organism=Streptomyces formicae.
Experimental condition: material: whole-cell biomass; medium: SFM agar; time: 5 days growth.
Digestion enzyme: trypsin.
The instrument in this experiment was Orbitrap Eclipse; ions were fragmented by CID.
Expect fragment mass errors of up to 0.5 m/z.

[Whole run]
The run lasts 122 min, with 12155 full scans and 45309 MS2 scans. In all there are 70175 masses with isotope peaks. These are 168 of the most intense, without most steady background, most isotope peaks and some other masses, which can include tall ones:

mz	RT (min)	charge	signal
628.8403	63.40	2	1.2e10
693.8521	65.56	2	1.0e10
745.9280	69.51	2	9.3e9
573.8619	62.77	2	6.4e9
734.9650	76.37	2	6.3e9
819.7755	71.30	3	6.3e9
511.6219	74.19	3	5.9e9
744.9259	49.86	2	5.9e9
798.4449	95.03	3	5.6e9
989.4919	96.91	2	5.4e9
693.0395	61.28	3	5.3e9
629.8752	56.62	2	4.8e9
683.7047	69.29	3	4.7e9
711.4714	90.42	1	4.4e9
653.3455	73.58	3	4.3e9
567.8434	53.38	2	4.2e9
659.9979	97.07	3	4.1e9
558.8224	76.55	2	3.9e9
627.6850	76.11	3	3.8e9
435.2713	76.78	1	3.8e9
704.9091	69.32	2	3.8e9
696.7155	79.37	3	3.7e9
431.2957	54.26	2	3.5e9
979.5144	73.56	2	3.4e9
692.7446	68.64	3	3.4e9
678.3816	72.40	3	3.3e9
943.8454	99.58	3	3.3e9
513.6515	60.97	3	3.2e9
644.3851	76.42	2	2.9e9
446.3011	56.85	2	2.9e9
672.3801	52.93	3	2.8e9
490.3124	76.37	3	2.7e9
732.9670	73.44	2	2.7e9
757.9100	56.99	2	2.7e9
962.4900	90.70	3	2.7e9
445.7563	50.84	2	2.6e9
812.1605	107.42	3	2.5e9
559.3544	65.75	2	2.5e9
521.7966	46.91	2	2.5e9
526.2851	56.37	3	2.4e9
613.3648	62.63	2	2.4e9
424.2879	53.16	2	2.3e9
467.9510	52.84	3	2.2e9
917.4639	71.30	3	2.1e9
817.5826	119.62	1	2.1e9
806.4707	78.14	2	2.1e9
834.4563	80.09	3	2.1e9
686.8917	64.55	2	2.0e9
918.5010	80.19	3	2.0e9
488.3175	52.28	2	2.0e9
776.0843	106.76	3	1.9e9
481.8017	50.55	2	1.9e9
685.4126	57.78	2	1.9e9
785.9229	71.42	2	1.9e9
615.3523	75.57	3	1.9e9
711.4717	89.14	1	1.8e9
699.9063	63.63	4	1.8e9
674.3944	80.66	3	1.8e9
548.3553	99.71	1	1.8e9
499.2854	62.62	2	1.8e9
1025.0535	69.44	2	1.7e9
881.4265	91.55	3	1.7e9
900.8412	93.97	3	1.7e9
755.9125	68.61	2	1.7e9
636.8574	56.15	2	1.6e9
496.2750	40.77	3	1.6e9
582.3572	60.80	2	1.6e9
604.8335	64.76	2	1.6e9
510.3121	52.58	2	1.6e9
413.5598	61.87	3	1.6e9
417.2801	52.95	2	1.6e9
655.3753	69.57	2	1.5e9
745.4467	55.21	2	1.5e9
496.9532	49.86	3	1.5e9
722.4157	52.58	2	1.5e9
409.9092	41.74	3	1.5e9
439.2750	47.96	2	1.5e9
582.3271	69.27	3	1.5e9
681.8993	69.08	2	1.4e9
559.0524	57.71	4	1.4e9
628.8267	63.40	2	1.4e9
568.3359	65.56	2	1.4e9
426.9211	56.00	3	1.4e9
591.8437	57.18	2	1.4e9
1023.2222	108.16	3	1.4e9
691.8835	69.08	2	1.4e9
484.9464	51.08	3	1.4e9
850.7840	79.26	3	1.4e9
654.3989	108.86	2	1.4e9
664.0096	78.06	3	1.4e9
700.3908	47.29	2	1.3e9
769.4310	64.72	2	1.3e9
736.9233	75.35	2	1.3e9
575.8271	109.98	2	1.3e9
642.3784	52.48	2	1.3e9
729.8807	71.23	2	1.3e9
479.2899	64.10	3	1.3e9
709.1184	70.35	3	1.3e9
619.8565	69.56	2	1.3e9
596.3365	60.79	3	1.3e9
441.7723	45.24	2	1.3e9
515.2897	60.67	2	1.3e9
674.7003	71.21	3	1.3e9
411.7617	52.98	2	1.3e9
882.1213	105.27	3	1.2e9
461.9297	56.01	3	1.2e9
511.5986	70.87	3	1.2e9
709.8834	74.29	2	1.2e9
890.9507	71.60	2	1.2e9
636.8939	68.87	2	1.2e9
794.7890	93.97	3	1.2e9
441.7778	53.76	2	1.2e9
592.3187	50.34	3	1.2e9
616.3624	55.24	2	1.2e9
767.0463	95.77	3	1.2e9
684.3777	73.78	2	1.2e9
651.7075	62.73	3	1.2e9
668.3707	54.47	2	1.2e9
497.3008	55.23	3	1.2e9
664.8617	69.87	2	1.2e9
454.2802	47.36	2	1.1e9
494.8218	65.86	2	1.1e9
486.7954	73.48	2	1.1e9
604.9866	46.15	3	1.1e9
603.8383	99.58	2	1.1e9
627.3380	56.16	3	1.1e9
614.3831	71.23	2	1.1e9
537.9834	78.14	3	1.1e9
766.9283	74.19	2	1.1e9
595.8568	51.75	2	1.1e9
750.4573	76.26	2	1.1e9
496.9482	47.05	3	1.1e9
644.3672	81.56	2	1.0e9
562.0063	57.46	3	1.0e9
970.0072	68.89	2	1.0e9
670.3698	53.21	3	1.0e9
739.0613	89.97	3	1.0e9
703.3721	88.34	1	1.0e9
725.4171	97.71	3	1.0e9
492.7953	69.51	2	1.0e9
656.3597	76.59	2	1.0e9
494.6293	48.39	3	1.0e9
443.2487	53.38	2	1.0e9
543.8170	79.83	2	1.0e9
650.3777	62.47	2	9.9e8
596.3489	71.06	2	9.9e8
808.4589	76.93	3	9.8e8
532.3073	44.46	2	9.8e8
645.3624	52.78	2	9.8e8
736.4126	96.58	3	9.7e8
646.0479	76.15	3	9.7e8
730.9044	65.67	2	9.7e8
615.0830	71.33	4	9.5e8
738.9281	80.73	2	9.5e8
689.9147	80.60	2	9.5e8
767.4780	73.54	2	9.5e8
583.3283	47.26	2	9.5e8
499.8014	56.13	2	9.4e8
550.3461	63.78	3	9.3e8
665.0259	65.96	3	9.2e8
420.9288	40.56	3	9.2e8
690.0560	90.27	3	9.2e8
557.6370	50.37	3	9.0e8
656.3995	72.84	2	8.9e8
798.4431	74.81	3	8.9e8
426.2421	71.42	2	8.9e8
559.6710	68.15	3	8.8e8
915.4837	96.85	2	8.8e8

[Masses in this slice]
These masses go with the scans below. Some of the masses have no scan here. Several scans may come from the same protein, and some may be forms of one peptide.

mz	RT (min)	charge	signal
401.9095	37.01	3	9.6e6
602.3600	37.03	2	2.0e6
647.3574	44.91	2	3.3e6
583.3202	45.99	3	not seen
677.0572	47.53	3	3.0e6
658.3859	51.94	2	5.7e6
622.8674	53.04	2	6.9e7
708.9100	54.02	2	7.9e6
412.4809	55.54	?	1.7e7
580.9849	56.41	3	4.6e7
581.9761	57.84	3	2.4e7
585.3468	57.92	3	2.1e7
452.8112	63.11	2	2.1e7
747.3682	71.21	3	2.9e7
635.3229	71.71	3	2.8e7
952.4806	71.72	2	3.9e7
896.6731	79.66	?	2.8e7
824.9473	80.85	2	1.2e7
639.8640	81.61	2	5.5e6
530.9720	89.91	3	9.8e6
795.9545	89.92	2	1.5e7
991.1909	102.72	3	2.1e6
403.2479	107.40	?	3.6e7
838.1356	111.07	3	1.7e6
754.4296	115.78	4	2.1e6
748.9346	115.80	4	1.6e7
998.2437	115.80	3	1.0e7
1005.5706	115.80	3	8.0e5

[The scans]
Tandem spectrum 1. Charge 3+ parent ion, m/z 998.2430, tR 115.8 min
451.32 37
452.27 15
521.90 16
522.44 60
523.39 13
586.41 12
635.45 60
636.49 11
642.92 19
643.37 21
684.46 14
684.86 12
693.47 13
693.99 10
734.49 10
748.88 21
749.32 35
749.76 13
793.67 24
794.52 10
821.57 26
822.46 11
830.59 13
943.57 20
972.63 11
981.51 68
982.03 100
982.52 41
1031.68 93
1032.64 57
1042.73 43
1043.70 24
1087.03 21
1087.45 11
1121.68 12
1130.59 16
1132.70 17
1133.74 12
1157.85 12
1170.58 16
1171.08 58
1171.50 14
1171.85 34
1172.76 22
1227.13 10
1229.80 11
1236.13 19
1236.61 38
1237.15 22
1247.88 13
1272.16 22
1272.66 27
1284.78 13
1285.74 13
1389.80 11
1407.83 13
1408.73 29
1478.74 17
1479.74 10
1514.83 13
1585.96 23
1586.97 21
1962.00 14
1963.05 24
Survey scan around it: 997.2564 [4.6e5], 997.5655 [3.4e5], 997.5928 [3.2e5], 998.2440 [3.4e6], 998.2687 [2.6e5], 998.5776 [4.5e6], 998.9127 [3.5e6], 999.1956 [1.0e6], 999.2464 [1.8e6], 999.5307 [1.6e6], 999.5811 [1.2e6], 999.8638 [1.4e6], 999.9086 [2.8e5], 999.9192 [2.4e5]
Proposed sequence: [+304.2071]-ILEVALVELTEAC[+57.0215]DTPLSVIAK[+304.2071] 99%
Ion assignments: y7 (1031.68), b15²⁺ (981.51), y3 (635.45), y2 (522.44), y7 iso1 (1032.64), b7 (1042.73), b20²⁺ (1236.61), y1 (451.32), b11-H2O²⁺ (749.32), y5 (821.57), b7 iso1 (1043.70), b12²⁺ (793.67), b12 (1585.96), b21²⁺ (1272.16), b12 iso1 (1586.97), b17²⁺ (1087.03), b6 (943.57), b9²⁺ (642.92), y8 (1132.70), y11 (1478.74), b18²⁺ (1130.59), b7²⁺ (521.90), y1 iso1 (452.27), b15 (1962.00), b10²⁺ (693.47), y9 (1247.88), b9 iso1 (1285.74), b11 (1514.83), y2 iso1 (523.39), b9 (1284.78), b5 (830.59), y10 (1407.83), y8 iso1 (1133.74), b8²⁺ (586.41), y9-H2O (1229.80), y10-H2O (1389.80), y3 iso1 (636.49), y5 iso1 (822.46), b15-H2O²⁺ (972.63), y4 (734.49), y11 iso1 (1479.74)

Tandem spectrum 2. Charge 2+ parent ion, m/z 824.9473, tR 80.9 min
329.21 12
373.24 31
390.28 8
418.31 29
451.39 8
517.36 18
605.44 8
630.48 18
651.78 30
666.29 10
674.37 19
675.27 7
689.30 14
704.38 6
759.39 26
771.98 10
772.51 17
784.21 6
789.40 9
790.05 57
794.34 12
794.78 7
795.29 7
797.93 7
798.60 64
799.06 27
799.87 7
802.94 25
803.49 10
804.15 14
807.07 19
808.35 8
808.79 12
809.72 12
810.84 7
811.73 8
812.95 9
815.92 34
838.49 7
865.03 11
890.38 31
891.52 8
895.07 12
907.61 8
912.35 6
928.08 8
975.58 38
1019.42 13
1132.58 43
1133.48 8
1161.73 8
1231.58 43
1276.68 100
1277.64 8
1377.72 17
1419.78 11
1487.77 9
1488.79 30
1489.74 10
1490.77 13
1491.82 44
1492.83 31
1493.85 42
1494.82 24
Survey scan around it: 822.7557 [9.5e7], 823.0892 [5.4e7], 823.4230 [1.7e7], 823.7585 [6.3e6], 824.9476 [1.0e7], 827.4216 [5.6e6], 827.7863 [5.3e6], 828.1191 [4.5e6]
Proposed sequence: [+304.2071]-LVLESEWDTPR 99%
Ion assignments: b8 (1276.68), y9 (1132.58), y10 (1231.58), b6 (975.58), precursor-H2O²⁺ (815.92), y7 (890.38), y3 (373.24), b1 (418.31), b4 (759.39), y5 (674.37), b2 (517.36), b3 (630.48), b9 (1377.72), y8 (1019.42), y6 (803.49), b7 (1161.73), y7 iso1 (891.52), a1 (390.28), b8 iso1 (1277.64), y9 iso1 (1133.48), y5 iso1 (675.27)

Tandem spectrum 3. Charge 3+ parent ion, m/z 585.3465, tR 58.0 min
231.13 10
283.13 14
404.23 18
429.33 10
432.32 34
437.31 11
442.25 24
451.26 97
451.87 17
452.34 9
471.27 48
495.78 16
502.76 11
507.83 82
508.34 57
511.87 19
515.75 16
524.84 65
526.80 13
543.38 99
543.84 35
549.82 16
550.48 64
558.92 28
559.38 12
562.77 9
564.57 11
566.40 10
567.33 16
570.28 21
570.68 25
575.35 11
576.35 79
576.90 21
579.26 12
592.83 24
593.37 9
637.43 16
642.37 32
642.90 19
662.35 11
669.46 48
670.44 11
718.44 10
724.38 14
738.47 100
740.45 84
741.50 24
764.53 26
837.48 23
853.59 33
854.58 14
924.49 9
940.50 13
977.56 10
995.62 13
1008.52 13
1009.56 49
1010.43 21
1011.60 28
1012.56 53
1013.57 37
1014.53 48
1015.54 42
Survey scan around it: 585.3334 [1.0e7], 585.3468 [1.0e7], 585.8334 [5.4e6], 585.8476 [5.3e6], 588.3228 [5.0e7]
Proposed sequence: [+304.2071]-TVGTTHLAVVPGAAR 99%
Ion assignments: b8²⁺ (543.38), b6²⁺ (451.26), y8 (740.45), b7²⁺ (507.83), b7 (1014.53), y7 (669.46), y5 (471.27), y9 (853.59), b10²⁺ (642.37), b5 (764.53), b9²⁺ (592.83), y8 iso1 (741.50), y6 (570.28), y10²⁺ (495.78), y9 iso1 (854.58), y7 iso1 (670.44)

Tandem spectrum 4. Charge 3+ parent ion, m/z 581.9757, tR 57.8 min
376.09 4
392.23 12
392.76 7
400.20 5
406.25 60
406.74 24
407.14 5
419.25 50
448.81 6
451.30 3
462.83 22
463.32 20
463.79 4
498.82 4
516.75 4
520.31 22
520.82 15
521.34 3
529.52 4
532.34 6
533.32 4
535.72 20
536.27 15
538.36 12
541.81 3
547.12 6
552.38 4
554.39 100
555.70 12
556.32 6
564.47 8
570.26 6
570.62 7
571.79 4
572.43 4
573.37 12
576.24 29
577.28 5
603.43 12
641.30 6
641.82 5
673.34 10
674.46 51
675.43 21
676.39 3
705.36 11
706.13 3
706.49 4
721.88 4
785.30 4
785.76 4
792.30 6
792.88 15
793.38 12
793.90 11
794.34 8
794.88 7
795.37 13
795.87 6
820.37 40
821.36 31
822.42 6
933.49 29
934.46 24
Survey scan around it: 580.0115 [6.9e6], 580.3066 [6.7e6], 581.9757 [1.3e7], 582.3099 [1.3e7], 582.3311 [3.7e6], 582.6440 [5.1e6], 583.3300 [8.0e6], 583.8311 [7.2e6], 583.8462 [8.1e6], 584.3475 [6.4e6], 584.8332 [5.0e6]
Proposed sequence: [+304.2071]-AVGAAHLDELC[+57.0215]AGR 99%
Ion assignments: b6²⁺ (406.25), b5 (674.46), y7 (820.37), y8 (933.49), b7²⁺ (462.83), b8²⁺ (520.31), b5 iso1 (675.43), y9²⁺ (535.72), b4 (603.43), y6 (705.36), b3 (532.34)

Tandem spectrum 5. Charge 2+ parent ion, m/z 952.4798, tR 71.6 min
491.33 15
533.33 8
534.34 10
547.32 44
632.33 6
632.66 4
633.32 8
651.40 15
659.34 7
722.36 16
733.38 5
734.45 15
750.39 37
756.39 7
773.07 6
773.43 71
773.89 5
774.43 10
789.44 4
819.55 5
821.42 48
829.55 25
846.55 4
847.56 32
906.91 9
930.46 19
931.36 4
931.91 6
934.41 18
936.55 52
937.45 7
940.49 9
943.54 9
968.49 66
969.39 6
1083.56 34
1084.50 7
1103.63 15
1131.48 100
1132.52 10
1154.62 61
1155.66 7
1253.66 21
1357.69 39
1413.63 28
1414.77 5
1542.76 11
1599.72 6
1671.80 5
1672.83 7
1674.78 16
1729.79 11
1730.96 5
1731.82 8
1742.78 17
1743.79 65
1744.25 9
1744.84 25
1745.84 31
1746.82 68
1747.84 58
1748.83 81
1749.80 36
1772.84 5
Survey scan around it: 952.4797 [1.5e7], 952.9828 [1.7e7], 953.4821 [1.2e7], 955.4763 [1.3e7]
Proposed sequence: [+304.2071]-GEC[+57.0215]VAFYPEGTLTR 99%
Ion assignments: b7 (1131.48), y7 (773.43), b6 (968.49), y10 (1154.62), y8 (936.55), b5 (821.42), y5 (547.32), b9 (1357.69), b4 (750.39), y9 (1083.56), y12 (1413.63), y11 (1253.66), a4 (722.36), b3 (651.40), b2 (491.33), b13 (1729.79), y13 (1542.76), b7 iso1 (1132.52), a6 (940.49), precursor-H2O²⁺ (943.54), y9-H2O²⁺ (533.33), b3-H2O (633.32), y7-NH3 (756.39), y9 iso1 (1084.50), y6-NH3 (659.34), y8 iso1 (937.45), y10 iso1 (1155.66), b6 iso1 (969.39), b4-NH3 (733.38), b13 iso1 (1730.96)

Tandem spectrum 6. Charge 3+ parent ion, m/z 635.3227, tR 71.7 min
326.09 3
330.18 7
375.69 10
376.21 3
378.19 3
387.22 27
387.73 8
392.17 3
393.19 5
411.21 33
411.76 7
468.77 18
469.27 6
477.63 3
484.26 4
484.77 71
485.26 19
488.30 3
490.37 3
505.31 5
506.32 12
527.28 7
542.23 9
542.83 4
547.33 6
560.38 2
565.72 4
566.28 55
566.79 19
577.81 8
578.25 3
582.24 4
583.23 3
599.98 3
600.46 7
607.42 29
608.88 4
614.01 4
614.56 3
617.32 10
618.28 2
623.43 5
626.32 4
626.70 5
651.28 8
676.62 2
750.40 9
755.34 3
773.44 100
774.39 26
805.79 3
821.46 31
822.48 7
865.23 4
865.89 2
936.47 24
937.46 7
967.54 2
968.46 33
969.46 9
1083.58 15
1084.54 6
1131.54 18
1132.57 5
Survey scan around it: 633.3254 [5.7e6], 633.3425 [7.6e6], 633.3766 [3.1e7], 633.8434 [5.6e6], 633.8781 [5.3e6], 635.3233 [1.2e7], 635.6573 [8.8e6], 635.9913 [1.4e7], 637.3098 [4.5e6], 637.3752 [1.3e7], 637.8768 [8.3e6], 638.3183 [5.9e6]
Same neutral mass as scan 5, in a different charge state and at about the same time. The peaks in common include scan 5's b4, b5, b6, b7, y5, y7, y8 and y9.
Proposed sequence: [+304.2071]-GEC[+57.0215]VAFYPEGTLTR 99%
Ion assignments: y7 (773.44), b6²⁺ (484.77), b7²⁺ (566.28), b6 (968.46), b5²⁺ (411.21), b5 (821.46), y7²⁺ (387.22), y7 iso1 (774.39), y8 (936.47), y8²⁺ (468.77), b7 (1131.54), y9 (1083.58), b4²⁺ (375.69), b6 iso1 (969.46), b4 (750.40), y9²⁺ (542.23), b3 (651.28), y10²⁺ (577.81), b5 iso1 (822.48), y8 iso1 (937.46), y9 iso1 (1084.54), y5 (547.33), b7 iso1 (1132.57), y4 (490.37)

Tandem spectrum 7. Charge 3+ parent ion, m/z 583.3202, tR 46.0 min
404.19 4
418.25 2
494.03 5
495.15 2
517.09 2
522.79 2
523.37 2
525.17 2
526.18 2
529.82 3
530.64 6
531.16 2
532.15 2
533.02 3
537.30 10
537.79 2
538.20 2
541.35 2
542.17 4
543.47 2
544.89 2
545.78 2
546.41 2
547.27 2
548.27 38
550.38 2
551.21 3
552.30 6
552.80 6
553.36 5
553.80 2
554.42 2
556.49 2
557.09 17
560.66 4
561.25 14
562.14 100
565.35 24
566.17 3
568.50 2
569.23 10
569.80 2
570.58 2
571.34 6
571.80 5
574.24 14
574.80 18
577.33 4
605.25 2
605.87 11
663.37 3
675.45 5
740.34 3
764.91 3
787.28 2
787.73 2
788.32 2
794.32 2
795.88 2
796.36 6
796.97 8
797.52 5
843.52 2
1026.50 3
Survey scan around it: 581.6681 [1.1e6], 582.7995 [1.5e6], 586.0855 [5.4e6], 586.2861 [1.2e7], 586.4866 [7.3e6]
Proposed sequence: no reliable match

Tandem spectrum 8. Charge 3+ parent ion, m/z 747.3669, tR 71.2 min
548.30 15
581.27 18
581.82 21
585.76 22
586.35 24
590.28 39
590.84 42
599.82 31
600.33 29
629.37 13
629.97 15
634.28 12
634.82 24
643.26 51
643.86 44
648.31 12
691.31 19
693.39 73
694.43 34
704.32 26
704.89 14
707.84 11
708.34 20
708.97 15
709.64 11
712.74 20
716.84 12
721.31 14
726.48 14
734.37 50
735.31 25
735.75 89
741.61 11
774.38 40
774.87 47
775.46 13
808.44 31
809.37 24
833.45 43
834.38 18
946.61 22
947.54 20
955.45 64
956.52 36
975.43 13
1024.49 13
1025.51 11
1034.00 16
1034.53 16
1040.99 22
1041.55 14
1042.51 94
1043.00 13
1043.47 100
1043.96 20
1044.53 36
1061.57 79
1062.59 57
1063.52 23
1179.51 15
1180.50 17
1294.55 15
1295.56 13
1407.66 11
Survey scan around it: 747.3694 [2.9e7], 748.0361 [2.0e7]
Proposed sequence: [+304.2071]-ENWVLDHSFDSSSGTVR 99%
Ion assignments: y10 (1042.51), b6 (1061.57), y7 (693.39), y9 (955.45), b6 iso1 (1062.59), b8²⁺ (643.26), b3 (734.37), b10²⁺ (774.87), b4 (833.45), y11²⁺ (590.28), y9 iso1 (956.52), y7 iso1 (694.43), b7²⁺ (599.82), y8 (808.44), y13²⁺ (704.32), b3 iso1 (735.31), b5 (946.61), b4 iso1 (834.38), y12 (1294.55), b2 (548.30), y11 (1179.51), y12 iso1 (1295.56), b16-H2O²⁺ or y10-H2O (1024.49), b9²⁺ (716.84), b9-H2O²⁺ (707.84), y13 (1407.66), precursor-H2O³⁺ (741.61)

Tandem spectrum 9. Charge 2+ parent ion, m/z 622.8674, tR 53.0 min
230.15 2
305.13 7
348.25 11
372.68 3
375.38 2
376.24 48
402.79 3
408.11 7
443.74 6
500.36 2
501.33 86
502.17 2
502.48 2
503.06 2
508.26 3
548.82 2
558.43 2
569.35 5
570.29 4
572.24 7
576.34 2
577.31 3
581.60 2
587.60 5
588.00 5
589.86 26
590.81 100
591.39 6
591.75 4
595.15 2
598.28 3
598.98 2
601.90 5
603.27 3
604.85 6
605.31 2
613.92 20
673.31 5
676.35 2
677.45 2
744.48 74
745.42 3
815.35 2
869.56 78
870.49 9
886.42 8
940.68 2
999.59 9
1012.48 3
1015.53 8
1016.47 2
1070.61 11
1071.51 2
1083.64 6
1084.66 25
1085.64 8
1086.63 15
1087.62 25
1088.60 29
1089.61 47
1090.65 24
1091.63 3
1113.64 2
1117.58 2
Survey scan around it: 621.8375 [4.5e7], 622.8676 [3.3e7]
Proposed sequence: [+304.2071]-APVGDAALAR 99%
Ion assignments: y5 (501.33), y9 (869.56), b5 (744.48), b1 (376.24), precursor-H2O²⁺ (613.92), a1 (348.25), b9 (1070.61), b8 (999.59), y9 iso1 (870.49), b7 (886.42), b3 (572.24), y7 (673.31), b5 iso1 (745.42), y6-H2O (598.28), b9 iso1 (1071.51), y5 iso1 (502.17)

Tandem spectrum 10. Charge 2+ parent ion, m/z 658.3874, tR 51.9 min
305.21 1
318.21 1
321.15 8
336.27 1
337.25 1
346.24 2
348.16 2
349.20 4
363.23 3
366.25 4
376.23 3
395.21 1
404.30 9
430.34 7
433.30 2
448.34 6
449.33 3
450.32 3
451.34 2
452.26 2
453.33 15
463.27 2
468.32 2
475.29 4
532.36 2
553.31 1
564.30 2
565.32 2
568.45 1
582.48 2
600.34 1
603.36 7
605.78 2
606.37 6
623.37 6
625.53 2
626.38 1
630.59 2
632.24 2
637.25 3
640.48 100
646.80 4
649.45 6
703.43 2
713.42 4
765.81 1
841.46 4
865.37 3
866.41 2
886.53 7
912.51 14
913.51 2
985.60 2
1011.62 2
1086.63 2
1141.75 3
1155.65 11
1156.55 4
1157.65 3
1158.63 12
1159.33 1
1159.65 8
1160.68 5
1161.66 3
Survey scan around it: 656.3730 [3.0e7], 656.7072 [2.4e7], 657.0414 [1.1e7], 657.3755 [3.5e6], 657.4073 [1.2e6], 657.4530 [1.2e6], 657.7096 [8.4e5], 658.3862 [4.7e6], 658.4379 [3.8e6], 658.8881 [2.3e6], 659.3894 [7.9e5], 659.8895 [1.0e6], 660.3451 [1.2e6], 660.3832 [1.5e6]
Proposed sequence: [+304.2071]-VAGAPGEVGVR 99%
Ion assignments: y10 (912.51), b1 (404.30), b7 (886.53), b4 (603.36), y4 (430.34), precursor-H2O²⁺ (649.45), b2 (475.29), y7 (713.42), y9 (841.46), b10 (1141.75), a1 (376.23), y10 iso1 (913.51), b3 (532.36), b8 (985.60)

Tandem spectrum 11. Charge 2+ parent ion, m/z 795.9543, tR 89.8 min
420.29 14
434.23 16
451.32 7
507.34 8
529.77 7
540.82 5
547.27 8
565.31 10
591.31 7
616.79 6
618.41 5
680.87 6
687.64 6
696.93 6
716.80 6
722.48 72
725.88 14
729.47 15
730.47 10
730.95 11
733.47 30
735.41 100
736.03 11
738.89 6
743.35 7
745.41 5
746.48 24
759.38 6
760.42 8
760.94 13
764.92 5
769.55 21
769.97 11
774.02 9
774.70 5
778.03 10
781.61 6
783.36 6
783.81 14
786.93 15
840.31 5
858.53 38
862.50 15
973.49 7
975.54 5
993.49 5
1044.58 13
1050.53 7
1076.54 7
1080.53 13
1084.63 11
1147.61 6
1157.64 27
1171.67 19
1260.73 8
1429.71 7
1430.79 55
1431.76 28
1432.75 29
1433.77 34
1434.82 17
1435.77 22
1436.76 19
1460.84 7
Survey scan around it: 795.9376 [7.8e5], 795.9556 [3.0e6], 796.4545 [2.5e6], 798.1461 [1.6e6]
Proposed sequence: [+304.2071]-ELADELTALGVR 99%
Ion assignments: y8 (858.53), b4 (733.47), y11 (1157.64), b1 (434.23), precursor-H2O²⁺ (786.93), b5 (862.50), y7 (729.47), y10 (1044.58), b2 (547.27), b9 (1260.73), y9 (973.49), b7 (1076.54), b8 (1147.61), b3 (618.41), b6 (975.54)

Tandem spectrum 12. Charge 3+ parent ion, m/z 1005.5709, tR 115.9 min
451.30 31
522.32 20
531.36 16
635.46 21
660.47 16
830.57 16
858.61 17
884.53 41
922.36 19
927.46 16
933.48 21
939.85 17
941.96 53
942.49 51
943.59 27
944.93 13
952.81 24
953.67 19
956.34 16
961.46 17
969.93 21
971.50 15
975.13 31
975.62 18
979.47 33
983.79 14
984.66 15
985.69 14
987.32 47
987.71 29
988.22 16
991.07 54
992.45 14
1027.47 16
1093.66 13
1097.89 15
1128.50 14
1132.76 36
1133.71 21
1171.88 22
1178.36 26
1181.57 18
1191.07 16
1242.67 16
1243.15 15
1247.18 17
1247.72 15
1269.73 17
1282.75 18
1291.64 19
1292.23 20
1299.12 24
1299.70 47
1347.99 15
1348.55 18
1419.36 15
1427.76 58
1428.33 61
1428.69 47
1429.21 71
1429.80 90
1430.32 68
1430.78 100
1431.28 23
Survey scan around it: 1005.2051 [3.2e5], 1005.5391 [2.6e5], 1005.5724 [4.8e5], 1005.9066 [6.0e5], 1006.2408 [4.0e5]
Against scan 1, the neutral mass is about 21.98 Da heavier. Recurring here: that scan's b5, y1, y2, y3 and y8. Shifted by that mass, divided by the ion's charge: that scan's b15²⁺ to 992.45, b17²⁺ to 1097.89, b20²⁺ to 1247.18, b21²⁺ to 1282.75, y9 to 1269.73.
Proposed sequence: [+304.2071]-ILEVALVELTEAC[+57.0215]DTPLSVIAK[+304.2071], carrying a sodium ion in place of a proton (+21.982 Da) at an undetermined site 90%
Ion assignments: y10 (1429.80), b14²⁺ (941.96), y15²⁺ (987.32), y21²⁺ (1299.70), y8 (1132.76), y1 (451.30), y19²⁺ (1178.36), b8 (1171.88), y3 (635.46), y8 iso1 (1133.71), y2 (522.32), b21²⁺ (1282.75), b20²⁺ (1247.18), y9 (1269.73), b2 (531.36), y20²⁺ (1242.67), b3 (660.47), b5 (830.57), b17²⁺ (1097.89), b15²⁺ (992.45), y18²⁺ (1128.50)

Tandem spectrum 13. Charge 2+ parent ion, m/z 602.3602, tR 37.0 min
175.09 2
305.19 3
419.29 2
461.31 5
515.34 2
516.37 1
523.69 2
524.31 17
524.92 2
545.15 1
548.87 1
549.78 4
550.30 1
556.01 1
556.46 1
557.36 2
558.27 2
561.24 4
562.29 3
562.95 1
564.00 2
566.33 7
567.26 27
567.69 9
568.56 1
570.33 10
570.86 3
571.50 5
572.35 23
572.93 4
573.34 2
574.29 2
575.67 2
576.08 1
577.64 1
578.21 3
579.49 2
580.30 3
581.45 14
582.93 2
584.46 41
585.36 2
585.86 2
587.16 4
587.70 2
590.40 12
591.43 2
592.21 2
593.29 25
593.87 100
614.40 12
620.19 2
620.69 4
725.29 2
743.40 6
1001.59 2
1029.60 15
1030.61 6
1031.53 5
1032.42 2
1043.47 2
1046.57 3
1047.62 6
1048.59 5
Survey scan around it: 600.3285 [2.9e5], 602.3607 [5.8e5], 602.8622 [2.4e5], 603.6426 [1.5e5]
Proposed sequence: [+304.2071]-REPLSAAR 85%; else anything else 15%
Ion assignments: precursor-H2O²⁺ (593.29), b2-H2O (572.35), b7 (1029.60), b2 (590.40), y6 (614.40), b7 iso1 (1030.61), y7 (743.40), b1 (461.31), a7 (1001.59), y1 (175.09), b2 iso1 (591.43)

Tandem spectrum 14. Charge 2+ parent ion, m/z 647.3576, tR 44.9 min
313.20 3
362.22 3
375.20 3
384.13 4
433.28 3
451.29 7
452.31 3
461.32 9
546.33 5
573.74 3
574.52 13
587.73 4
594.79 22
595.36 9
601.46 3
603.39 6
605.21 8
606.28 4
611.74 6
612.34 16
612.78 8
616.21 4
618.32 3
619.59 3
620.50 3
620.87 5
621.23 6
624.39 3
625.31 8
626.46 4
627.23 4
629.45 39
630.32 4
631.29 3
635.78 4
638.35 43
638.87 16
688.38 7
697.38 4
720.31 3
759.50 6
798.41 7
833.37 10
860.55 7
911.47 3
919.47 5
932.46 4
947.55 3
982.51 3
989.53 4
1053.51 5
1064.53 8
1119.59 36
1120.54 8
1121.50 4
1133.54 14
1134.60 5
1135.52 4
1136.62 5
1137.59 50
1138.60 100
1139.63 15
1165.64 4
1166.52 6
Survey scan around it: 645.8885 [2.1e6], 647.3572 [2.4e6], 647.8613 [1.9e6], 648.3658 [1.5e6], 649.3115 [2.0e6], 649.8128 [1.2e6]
Proposed sequence: [+304.2071]-GVINATSGDR 99%
Ion assignments: precursor-H2O²⁺ (638.35), b9 (1119.59), b3 (574.52), y8 (833.37), b2 (461.32), b9 iso1 (1120.54), b6 (860.55), b4 (688.38), b5 (759.50), a3 (546.33), y9 (932.46), b7 (947.55), a2 (433.28), y7 (720.31), b1 (362.22)

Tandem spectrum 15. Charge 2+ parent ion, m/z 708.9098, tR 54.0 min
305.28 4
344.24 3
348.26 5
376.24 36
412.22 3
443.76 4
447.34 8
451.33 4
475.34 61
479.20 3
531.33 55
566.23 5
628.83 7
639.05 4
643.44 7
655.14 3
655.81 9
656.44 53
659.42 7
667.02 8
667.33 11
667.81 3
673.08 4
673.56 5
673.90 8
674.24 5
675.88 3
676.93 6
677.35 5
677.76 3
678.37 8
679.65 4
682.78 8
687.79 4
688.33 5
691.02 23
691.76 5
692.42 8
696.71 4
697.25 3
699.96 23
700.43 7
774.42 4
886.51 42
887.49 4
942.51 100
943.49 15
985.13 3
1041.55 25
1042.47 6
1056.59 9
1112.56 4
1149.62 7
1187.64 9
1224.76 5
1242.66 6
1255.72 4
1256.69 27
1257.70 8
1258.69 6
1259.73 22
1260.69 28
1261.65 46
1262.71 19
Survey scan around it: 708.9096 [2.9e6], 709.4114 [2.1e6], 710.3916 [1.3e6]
Proposed sequence: [+304.2071]-AVPAGADAVSVR 99%
Ion assignments: y10 (942.51), b2 (475.34), y5 (531.33), b7 (886.51), b1 (376.24), y11 (1041.55), precursor-H2O²⁺ (699.96), y10 iso1 (943.49), b9 (1056.59), a2 (447.34), b4 (643.44), b11 (1242.66), y11 iso1 (1042.47), b11-H2O (1224.76), a1 (348.26), b7 iso1 (887.49), y8 (774.42), y3-NH3 (344.24)

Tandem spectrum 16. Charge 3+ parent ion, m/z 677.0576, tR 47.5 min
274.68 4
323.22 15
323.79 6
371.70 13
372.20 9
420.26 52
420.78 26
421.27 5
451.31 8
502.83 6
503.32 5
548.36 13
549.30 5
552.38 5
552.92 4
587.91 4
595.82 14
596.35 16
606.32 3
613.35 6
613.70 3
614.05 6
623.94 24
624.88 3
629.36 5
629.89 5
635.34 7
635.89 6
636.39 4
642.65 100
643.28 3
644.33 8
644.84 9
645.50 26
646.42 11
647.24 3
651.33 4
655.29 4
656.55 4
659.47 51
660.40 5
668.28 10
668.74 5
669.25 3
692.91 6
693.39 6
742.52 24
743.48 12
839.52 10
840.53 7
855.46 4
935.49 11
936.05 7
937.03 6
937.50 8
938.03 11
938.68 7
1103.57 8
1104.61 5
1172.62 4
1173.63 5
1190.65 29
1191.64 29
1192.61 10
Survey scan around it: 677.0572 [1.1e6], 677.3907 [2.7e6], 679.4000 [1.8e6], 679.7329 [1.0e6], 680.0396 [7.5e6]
Proposed sequence: [+304.2071]-REPSTEVSPPPPK[+304.2071] 99%
Ion assignments: y5²⁺ (420.26), a3 (659.47), b8 (1190.65), y3 (645.50), y4 (742.52), y3²⁺ (323.22), b8²⁺ (595.82), y4²⁺ (371.70), y2 (548.36), y4 iso1 (743.48), y3 iso1 (646.42), y5 (839.52), b9²⁺ (644.84), y1 (451.31), b7 (1103.57), b10²⁺ (692.91), b6²⁺ (502.83), b7²⁺ (552.38), y2 iso1 (549.30), b8-NH3 (1173.63), b7 iso1 (1104.61), b8-H2O (1172.62), y2²⁺ (274.68)

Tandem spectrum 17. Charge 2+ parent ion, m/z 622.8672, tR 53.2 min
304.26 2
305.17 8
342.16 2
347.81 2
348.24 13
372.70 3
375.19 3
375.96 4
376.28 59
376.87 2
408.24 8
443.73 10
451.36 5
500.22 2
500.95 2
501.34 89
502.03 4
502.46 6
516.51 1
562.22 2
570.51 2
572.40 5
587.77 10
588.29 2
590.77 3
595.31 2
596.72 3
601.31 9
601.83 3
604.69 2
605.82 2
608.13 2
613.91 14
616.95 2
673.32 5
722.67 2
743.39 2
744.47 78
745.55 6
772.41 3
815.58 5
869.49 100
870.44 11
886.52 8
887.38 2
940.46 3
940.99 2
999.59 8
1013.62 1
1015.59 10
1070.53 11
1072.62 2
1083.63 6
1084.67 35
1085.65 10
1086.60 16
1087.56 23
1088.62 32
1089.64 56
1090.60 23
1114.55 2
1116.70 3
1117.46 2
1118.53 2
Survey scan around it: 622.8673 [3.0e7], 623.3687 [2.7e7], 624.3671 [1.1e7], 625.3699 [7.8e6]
Same precursor as scan 9 and at about the same time. The peaks in common include scan 9's b3, b5, b7, b8, b9, y5, y7 and y9.
Proposed sequence: [+304.2071]-APVGDAALAR 99%
Ion assignments: y9 (869.49), y5 (501.34), b5 (744.47), b1 (376.28), precursor-H2O²⁺ (613.91), a1 (348.24), y9 iso1 (870.44), b9 (1070.53), a4 (601.31), b7 (886.52), b8 (999.59), b5 iso1 (745.55), y7 (673.32), b3 (572.40), b6 (815.58), y8 (772.41), y3-NH3 (342.16), b7 iso1 (887.38)

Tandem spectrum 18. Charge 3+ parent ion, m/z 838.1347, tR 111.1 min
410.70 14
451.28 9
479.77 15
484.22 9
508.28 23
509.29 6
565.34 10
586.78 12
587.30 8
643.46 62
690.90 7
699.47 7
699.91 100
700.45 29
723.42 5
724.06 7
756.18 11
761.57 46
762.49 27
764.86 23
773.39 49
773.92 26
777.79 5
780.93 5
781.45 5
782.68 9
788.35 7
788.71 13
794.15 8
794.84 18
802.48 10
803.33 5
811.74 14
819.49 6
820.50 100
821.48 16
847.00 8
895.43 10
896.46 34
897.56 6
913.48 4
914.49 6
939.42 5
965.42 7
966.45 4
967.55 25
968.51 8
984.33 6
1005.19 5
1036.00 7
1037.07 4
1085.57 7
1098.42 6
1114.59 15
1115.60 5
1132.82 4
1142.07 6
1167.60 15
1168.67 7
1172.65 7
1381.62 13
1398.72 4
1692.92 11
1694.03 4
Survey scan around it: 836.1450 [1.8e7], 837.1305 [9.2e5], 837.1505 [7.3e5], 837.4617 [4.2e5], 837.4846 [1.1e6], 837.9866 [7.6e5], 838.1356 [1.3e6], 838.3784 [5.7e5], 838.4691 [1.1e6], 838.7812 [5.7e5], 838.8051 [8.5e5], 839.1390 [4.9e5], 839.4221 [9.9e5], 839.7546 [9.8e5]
Proposed sequence: [+304.2071]-EAGPDAIVDLLFFPTGGGK[+304.2071] 99%
Ion assignments: b11²⁺ (699.91), y6 (820.50), b10²⁺ (643.46), b12²⁺ (773.39), y7 (967.55), y2 (508.28), b12-H2O²⁺ or b12-NH3²⁺ (764.86), y6 iso1 (821.48), b7²⁺ (479.77), y8 (1114.59), y6²⁺ (410.70), b9²⁺ (586.78), b13 (1692.92), y6-H2O (802.48), y3 (565.34), b14²⁺ (895.43), y7²⁺ (484.22), y1 (451.28), y7 iso1 (968.51), b13²⁺ (847.00), b11-H2O²⁺ (690.90), b9 (1172.65), y2 iso1 (509.29), y6-H2O iso1 (803.33), y8 iso1 (1115.60), y12²⁺ (777.79), y5 (723.42), b11 (1398.72), b13 iso1 (1694.03)

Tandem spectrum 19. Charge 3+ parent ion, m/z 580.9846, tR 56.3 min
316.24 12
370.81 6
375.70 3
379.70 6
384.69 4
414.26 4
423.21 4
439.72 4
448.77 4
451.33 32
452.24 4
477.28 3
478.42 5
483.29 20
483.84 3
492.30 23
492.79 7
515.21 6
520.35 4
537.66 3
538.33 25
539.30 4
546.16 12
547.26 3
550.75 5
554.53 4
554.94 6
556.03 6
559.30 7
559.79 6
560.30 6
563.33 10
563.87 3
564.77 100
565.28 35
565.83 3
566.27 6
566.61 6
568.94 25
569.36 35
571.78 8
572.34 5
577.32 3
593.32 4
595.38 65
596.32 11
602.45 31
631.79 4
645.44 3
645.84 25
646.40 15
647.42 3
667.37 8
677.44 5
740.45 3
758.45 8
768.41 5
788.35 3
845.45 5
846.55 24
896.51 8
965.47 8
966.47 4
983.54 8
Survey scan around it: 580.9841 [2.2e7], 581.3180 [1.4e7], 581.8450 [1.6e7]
Proposed sequence: [+304.2071]-NTFTQSYGSK[+304.2071] 99%
Ion assignments: b7-H2O²⁺ (564.77), y3 (595.38), y1 (451.33), b8²⁺ (602.45), y2 (538.33), b9²⁺ (645.84), a2 or b6²⁺ (492.30), b6-H2O²⁺ (483.29), y3 iso1 (596.32), b3 (667.37), b6-H2O (965.47), y4 (758.45), b6 (983.54), b5 (896.51), b4 (768.41), y5 (845.45), b5²⁺ (448.77), y1 iso1 (452.24), y5²⁺ (423.21), y2 iso1 (539.30), y3-H2O (577.32)

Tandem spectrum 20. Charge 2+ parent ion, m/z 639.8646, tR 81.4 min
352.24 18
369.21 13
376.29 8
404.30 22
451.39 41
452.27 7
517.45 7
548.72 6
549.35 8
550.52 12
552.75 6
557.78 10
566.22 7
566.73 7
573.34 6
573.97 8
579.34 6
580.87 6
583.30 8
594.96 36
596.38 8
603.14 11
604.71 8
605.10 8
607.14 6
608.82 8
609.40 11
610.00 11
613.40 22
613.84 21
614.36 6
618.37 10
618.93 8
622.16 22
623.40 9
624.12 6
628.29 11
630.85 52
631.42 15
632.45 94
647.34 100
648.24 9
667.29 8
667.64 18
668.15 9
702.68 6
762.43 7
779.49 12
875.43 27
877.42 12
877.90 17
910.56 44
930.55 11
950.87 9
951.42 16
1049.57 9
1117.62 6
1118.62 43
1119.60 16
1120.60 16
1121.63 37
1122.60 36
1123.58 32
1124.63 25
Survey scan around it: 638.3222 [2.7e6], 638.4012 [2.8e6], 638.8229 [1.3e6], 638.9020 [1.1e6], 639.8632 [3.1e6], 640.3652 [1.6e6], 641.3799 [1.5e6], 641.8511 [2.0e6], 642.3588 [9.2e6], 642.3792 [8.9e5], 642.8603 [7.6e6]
Proposed sequence: [+304.2071]-VIDFMPPR 98%
Ion assignments: y5 (647.34), b3 (632.45), precursor-H2O²⁺ (630.85), b5 (910.56), y7 (875.43), b1 (404.30), y3-NH3 (352.24), y3 (369.21), b4 (779.49), y5 iso1 (648.24), a1 (376.29), b2 (517.45)

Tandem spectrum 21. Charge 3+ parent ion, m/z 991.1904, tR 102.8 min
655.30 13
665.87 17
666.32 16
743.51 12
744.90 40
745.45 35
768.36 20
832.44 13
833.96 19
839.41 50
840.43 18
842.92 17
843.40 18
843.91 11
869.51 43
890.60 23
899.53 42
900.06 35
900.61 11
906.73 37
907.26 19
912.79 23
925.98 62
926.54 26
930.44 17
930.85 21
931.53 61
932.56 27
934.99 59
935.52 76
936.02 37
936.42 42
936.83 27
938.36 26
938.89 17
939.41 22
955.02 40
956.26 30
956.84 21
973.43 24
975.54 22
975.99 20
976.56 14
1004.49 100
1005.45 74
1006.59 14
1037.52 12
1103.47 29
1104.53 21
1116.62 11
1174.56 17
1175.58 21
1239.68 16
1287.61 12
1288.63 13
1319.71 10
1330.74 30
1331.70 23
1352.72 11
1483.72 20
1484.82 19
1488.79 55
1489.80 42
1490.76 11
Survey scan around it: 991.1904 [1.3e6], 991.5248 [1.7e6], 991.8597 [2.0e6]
Proposed sequence: [+304.2071]-EGIDLVGQDVGTPVIAVPGADGEQIAF 90%
Ion assignments: y10 (1004.49), b16²⁺ (935.52), y10 iso1 (1005.45), b16-H2O²⁺ (925.98), b6 (931.53), b12 (1488.79), b15²⁺ (899.53), b12 iso1 (1489.80), b10 (1330.74), y11 (1103.47), b6 iso1 (932.56), b15-H2O²⁺ (890.60), b10 iso1 (1331.70), b17-H2O²⁺ (975.54), y11 iso1 (1104.53), y15 (1483.72), y15 iso1 (1484.82), b14-H2O²⁺ (833.96), b14²⁺ (842.92), y12 (1174.56), b5 (832.44), y13 (1287.61), b8 (1116.62)

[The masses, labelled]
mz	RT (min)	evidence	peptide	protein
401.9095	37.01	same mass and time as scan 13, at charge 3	[+304.2071]-REPLSAAR	Aldehyde dehydrogenase (A0A291QKI1)
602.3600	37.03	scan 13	[+304.2071]-REPLSAAR	Aldehyde dehydrogenase (A0A291QKI1)
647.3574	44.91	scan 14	[+304.2071]-GVINATSGDR	Forsythia cell detaching factor protein (A0A291QJY9)
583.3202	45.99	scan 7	unknown	-
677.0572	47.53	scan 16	[+304.2071]-REPSTEVSPPPPK[+304.2071]	Forsythia cell detaching factor protein (A0A291QJY9)
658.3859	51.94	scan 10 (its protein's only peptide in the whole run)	[+304.2071]-VAGAPGEVGVR	DUF11 domain-containing protein (A0A291QDM2) (rests on one peptide)
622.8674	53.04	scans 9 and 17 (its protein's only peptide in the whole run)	[+304.2071]-APVGDAALAR	Aldehyde dehydrogenase (A0A291Q385) (rests on one peptide)
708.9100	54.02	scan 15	[+304.2071]-AVPAGADAVSVR	Superfamily II DNA and RNA helicase (A0A291QGX1)
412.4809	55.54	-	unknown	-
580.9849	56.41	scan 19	[+304.2071]-NTFTQSYGSK[+304.2071]	Trehalase (A0A291Q5C8)
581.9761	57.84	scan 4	[+304.2071]-AVGAAHLDELC[+57.0215]AGR	Malonyl CoA-acyl carrier protein transacylase (A0A291QLB3)
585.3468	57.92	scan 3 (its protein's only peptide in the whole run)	[+304.2071]-TVGTTHLAVVPGAAR	Putative integral membrane protein (A0A291QE52) (rests on one peptide)
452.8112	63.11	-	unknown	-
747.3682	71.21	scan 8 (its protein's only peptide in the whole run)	[+304.2071]-ENWVLDHSFDSSSGTVR	Oxidoreductase (A0A291QGL2) (rests on one peptide)
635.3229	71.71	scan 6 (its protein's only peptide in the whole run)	[+304.2071]-GEC[+57.0215]VAFYPEGTLTR	1-acyl-sn-glycerol-3-phosphate acyltransferase (A0A291QGZ5) (rests on one peptide)
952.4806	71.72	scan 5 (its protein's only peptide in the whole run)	[+304.2071]-GEC[+57.0215]VAFYPEGTLTR	1-acyl-sn-glycerol-3-phosphate acyltransferase (A0A291QGZ5) (rests on one peptide)
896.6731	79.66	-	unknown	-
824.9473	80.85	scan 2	[+304.2071]-LVLESEWDTPR	Trehalase (A0A291Q5C8)
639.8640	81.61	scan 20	[+304.2071]-VIDFMPPR	Trehalase (A0A291Q5C8)
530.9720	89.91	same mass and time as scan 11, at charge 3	[+304.2071]-ELADELTALGVR	Malonyl CoA-acyl carrier protein transacylase (A0A291QLB3)
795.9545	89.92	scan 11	[+304.2071]-ELADELTALGVR	Malonyl CoA-acyl carrier protein transacylase (A0A291QLB3)
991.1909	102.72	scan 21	[+304.2071]-EGIDLVGQDVGTPVIAVPGADGEQIAF	Uncharacterized protein (A0A291Q836)
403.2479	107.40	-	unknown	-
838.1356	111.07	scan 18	[+304.2071]-EAGPDAIVDLLFFPTGGGK[+304.2071]	Superfamily II DNA and RNA helicase (A0A291QGX1)
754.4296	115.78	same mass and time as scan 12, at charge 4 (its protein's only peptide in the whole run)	[+304.2071]-ILEVALVELTEAC[+57.0215]DTPLSVIAK[+304.2071] + a sodium ion in place of a proton (+21.982 Da) (site open)	Transcriptional regulator XdhR, TetR family (A0A291Q1X3) (rests on one peptide)
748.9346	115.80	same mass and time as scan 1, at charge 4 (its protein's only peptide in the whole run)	[+304.2071]-ILEVALVELTEAC[+57.0215]DTPLSVIAK[+304.2071]	Transcriptional regulator XdhR, TetR family (A0A291Q1X3) (rests on one peptide)
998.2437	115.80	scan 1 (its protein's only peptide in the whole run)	[+304.2071]-ILEVALVELTEAC[+57.0215]DTPLSVIAK[+304.2071]	Transcriptional regulator XdhR, TetR family (A0A291Q1X3) (rests on one peptide)
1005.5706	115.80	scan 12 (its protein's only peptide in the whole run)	[+304.2071]-ILEVALVELTEAC[+57.0215]DTPLSVIAK[+304.2071] plus a sodium ion in place of a proton (+21.982 Da), site not determined	Transcriptional regulator XdhR, TetR family (A0A291Q1X3) (rests on one peptide)

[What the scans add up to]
- Scans 2, 19 and 20: 3 peptides of Trehalase (KY5_1677, A0A291Q5C8). These scans cover residues 77-87, 92-99 and 454-463 of its 601 residues.
- Scans 4 and 11: 2 peptides of Malonyl CoA-acyl carrier protein transacylase (KY5_7334, A0A291QLB3). These scans cover residues 1941-1952 and 2011-2024 of its 4067 residues.
- Scans 14 and 16: 2 peptides of Forsythia cell detaching factor protein (KY5_6874c, A0A291QJY9). These scans cover residues 306-315 and 436-448 of its 543 residues.
- Scans 15 and 18: 2 peptides of Superfamily II DNA and RNA helicase (KY5_6042, A0A291QGX1). These scans cover residues 133-144 and 486-504 of its 1285 residues.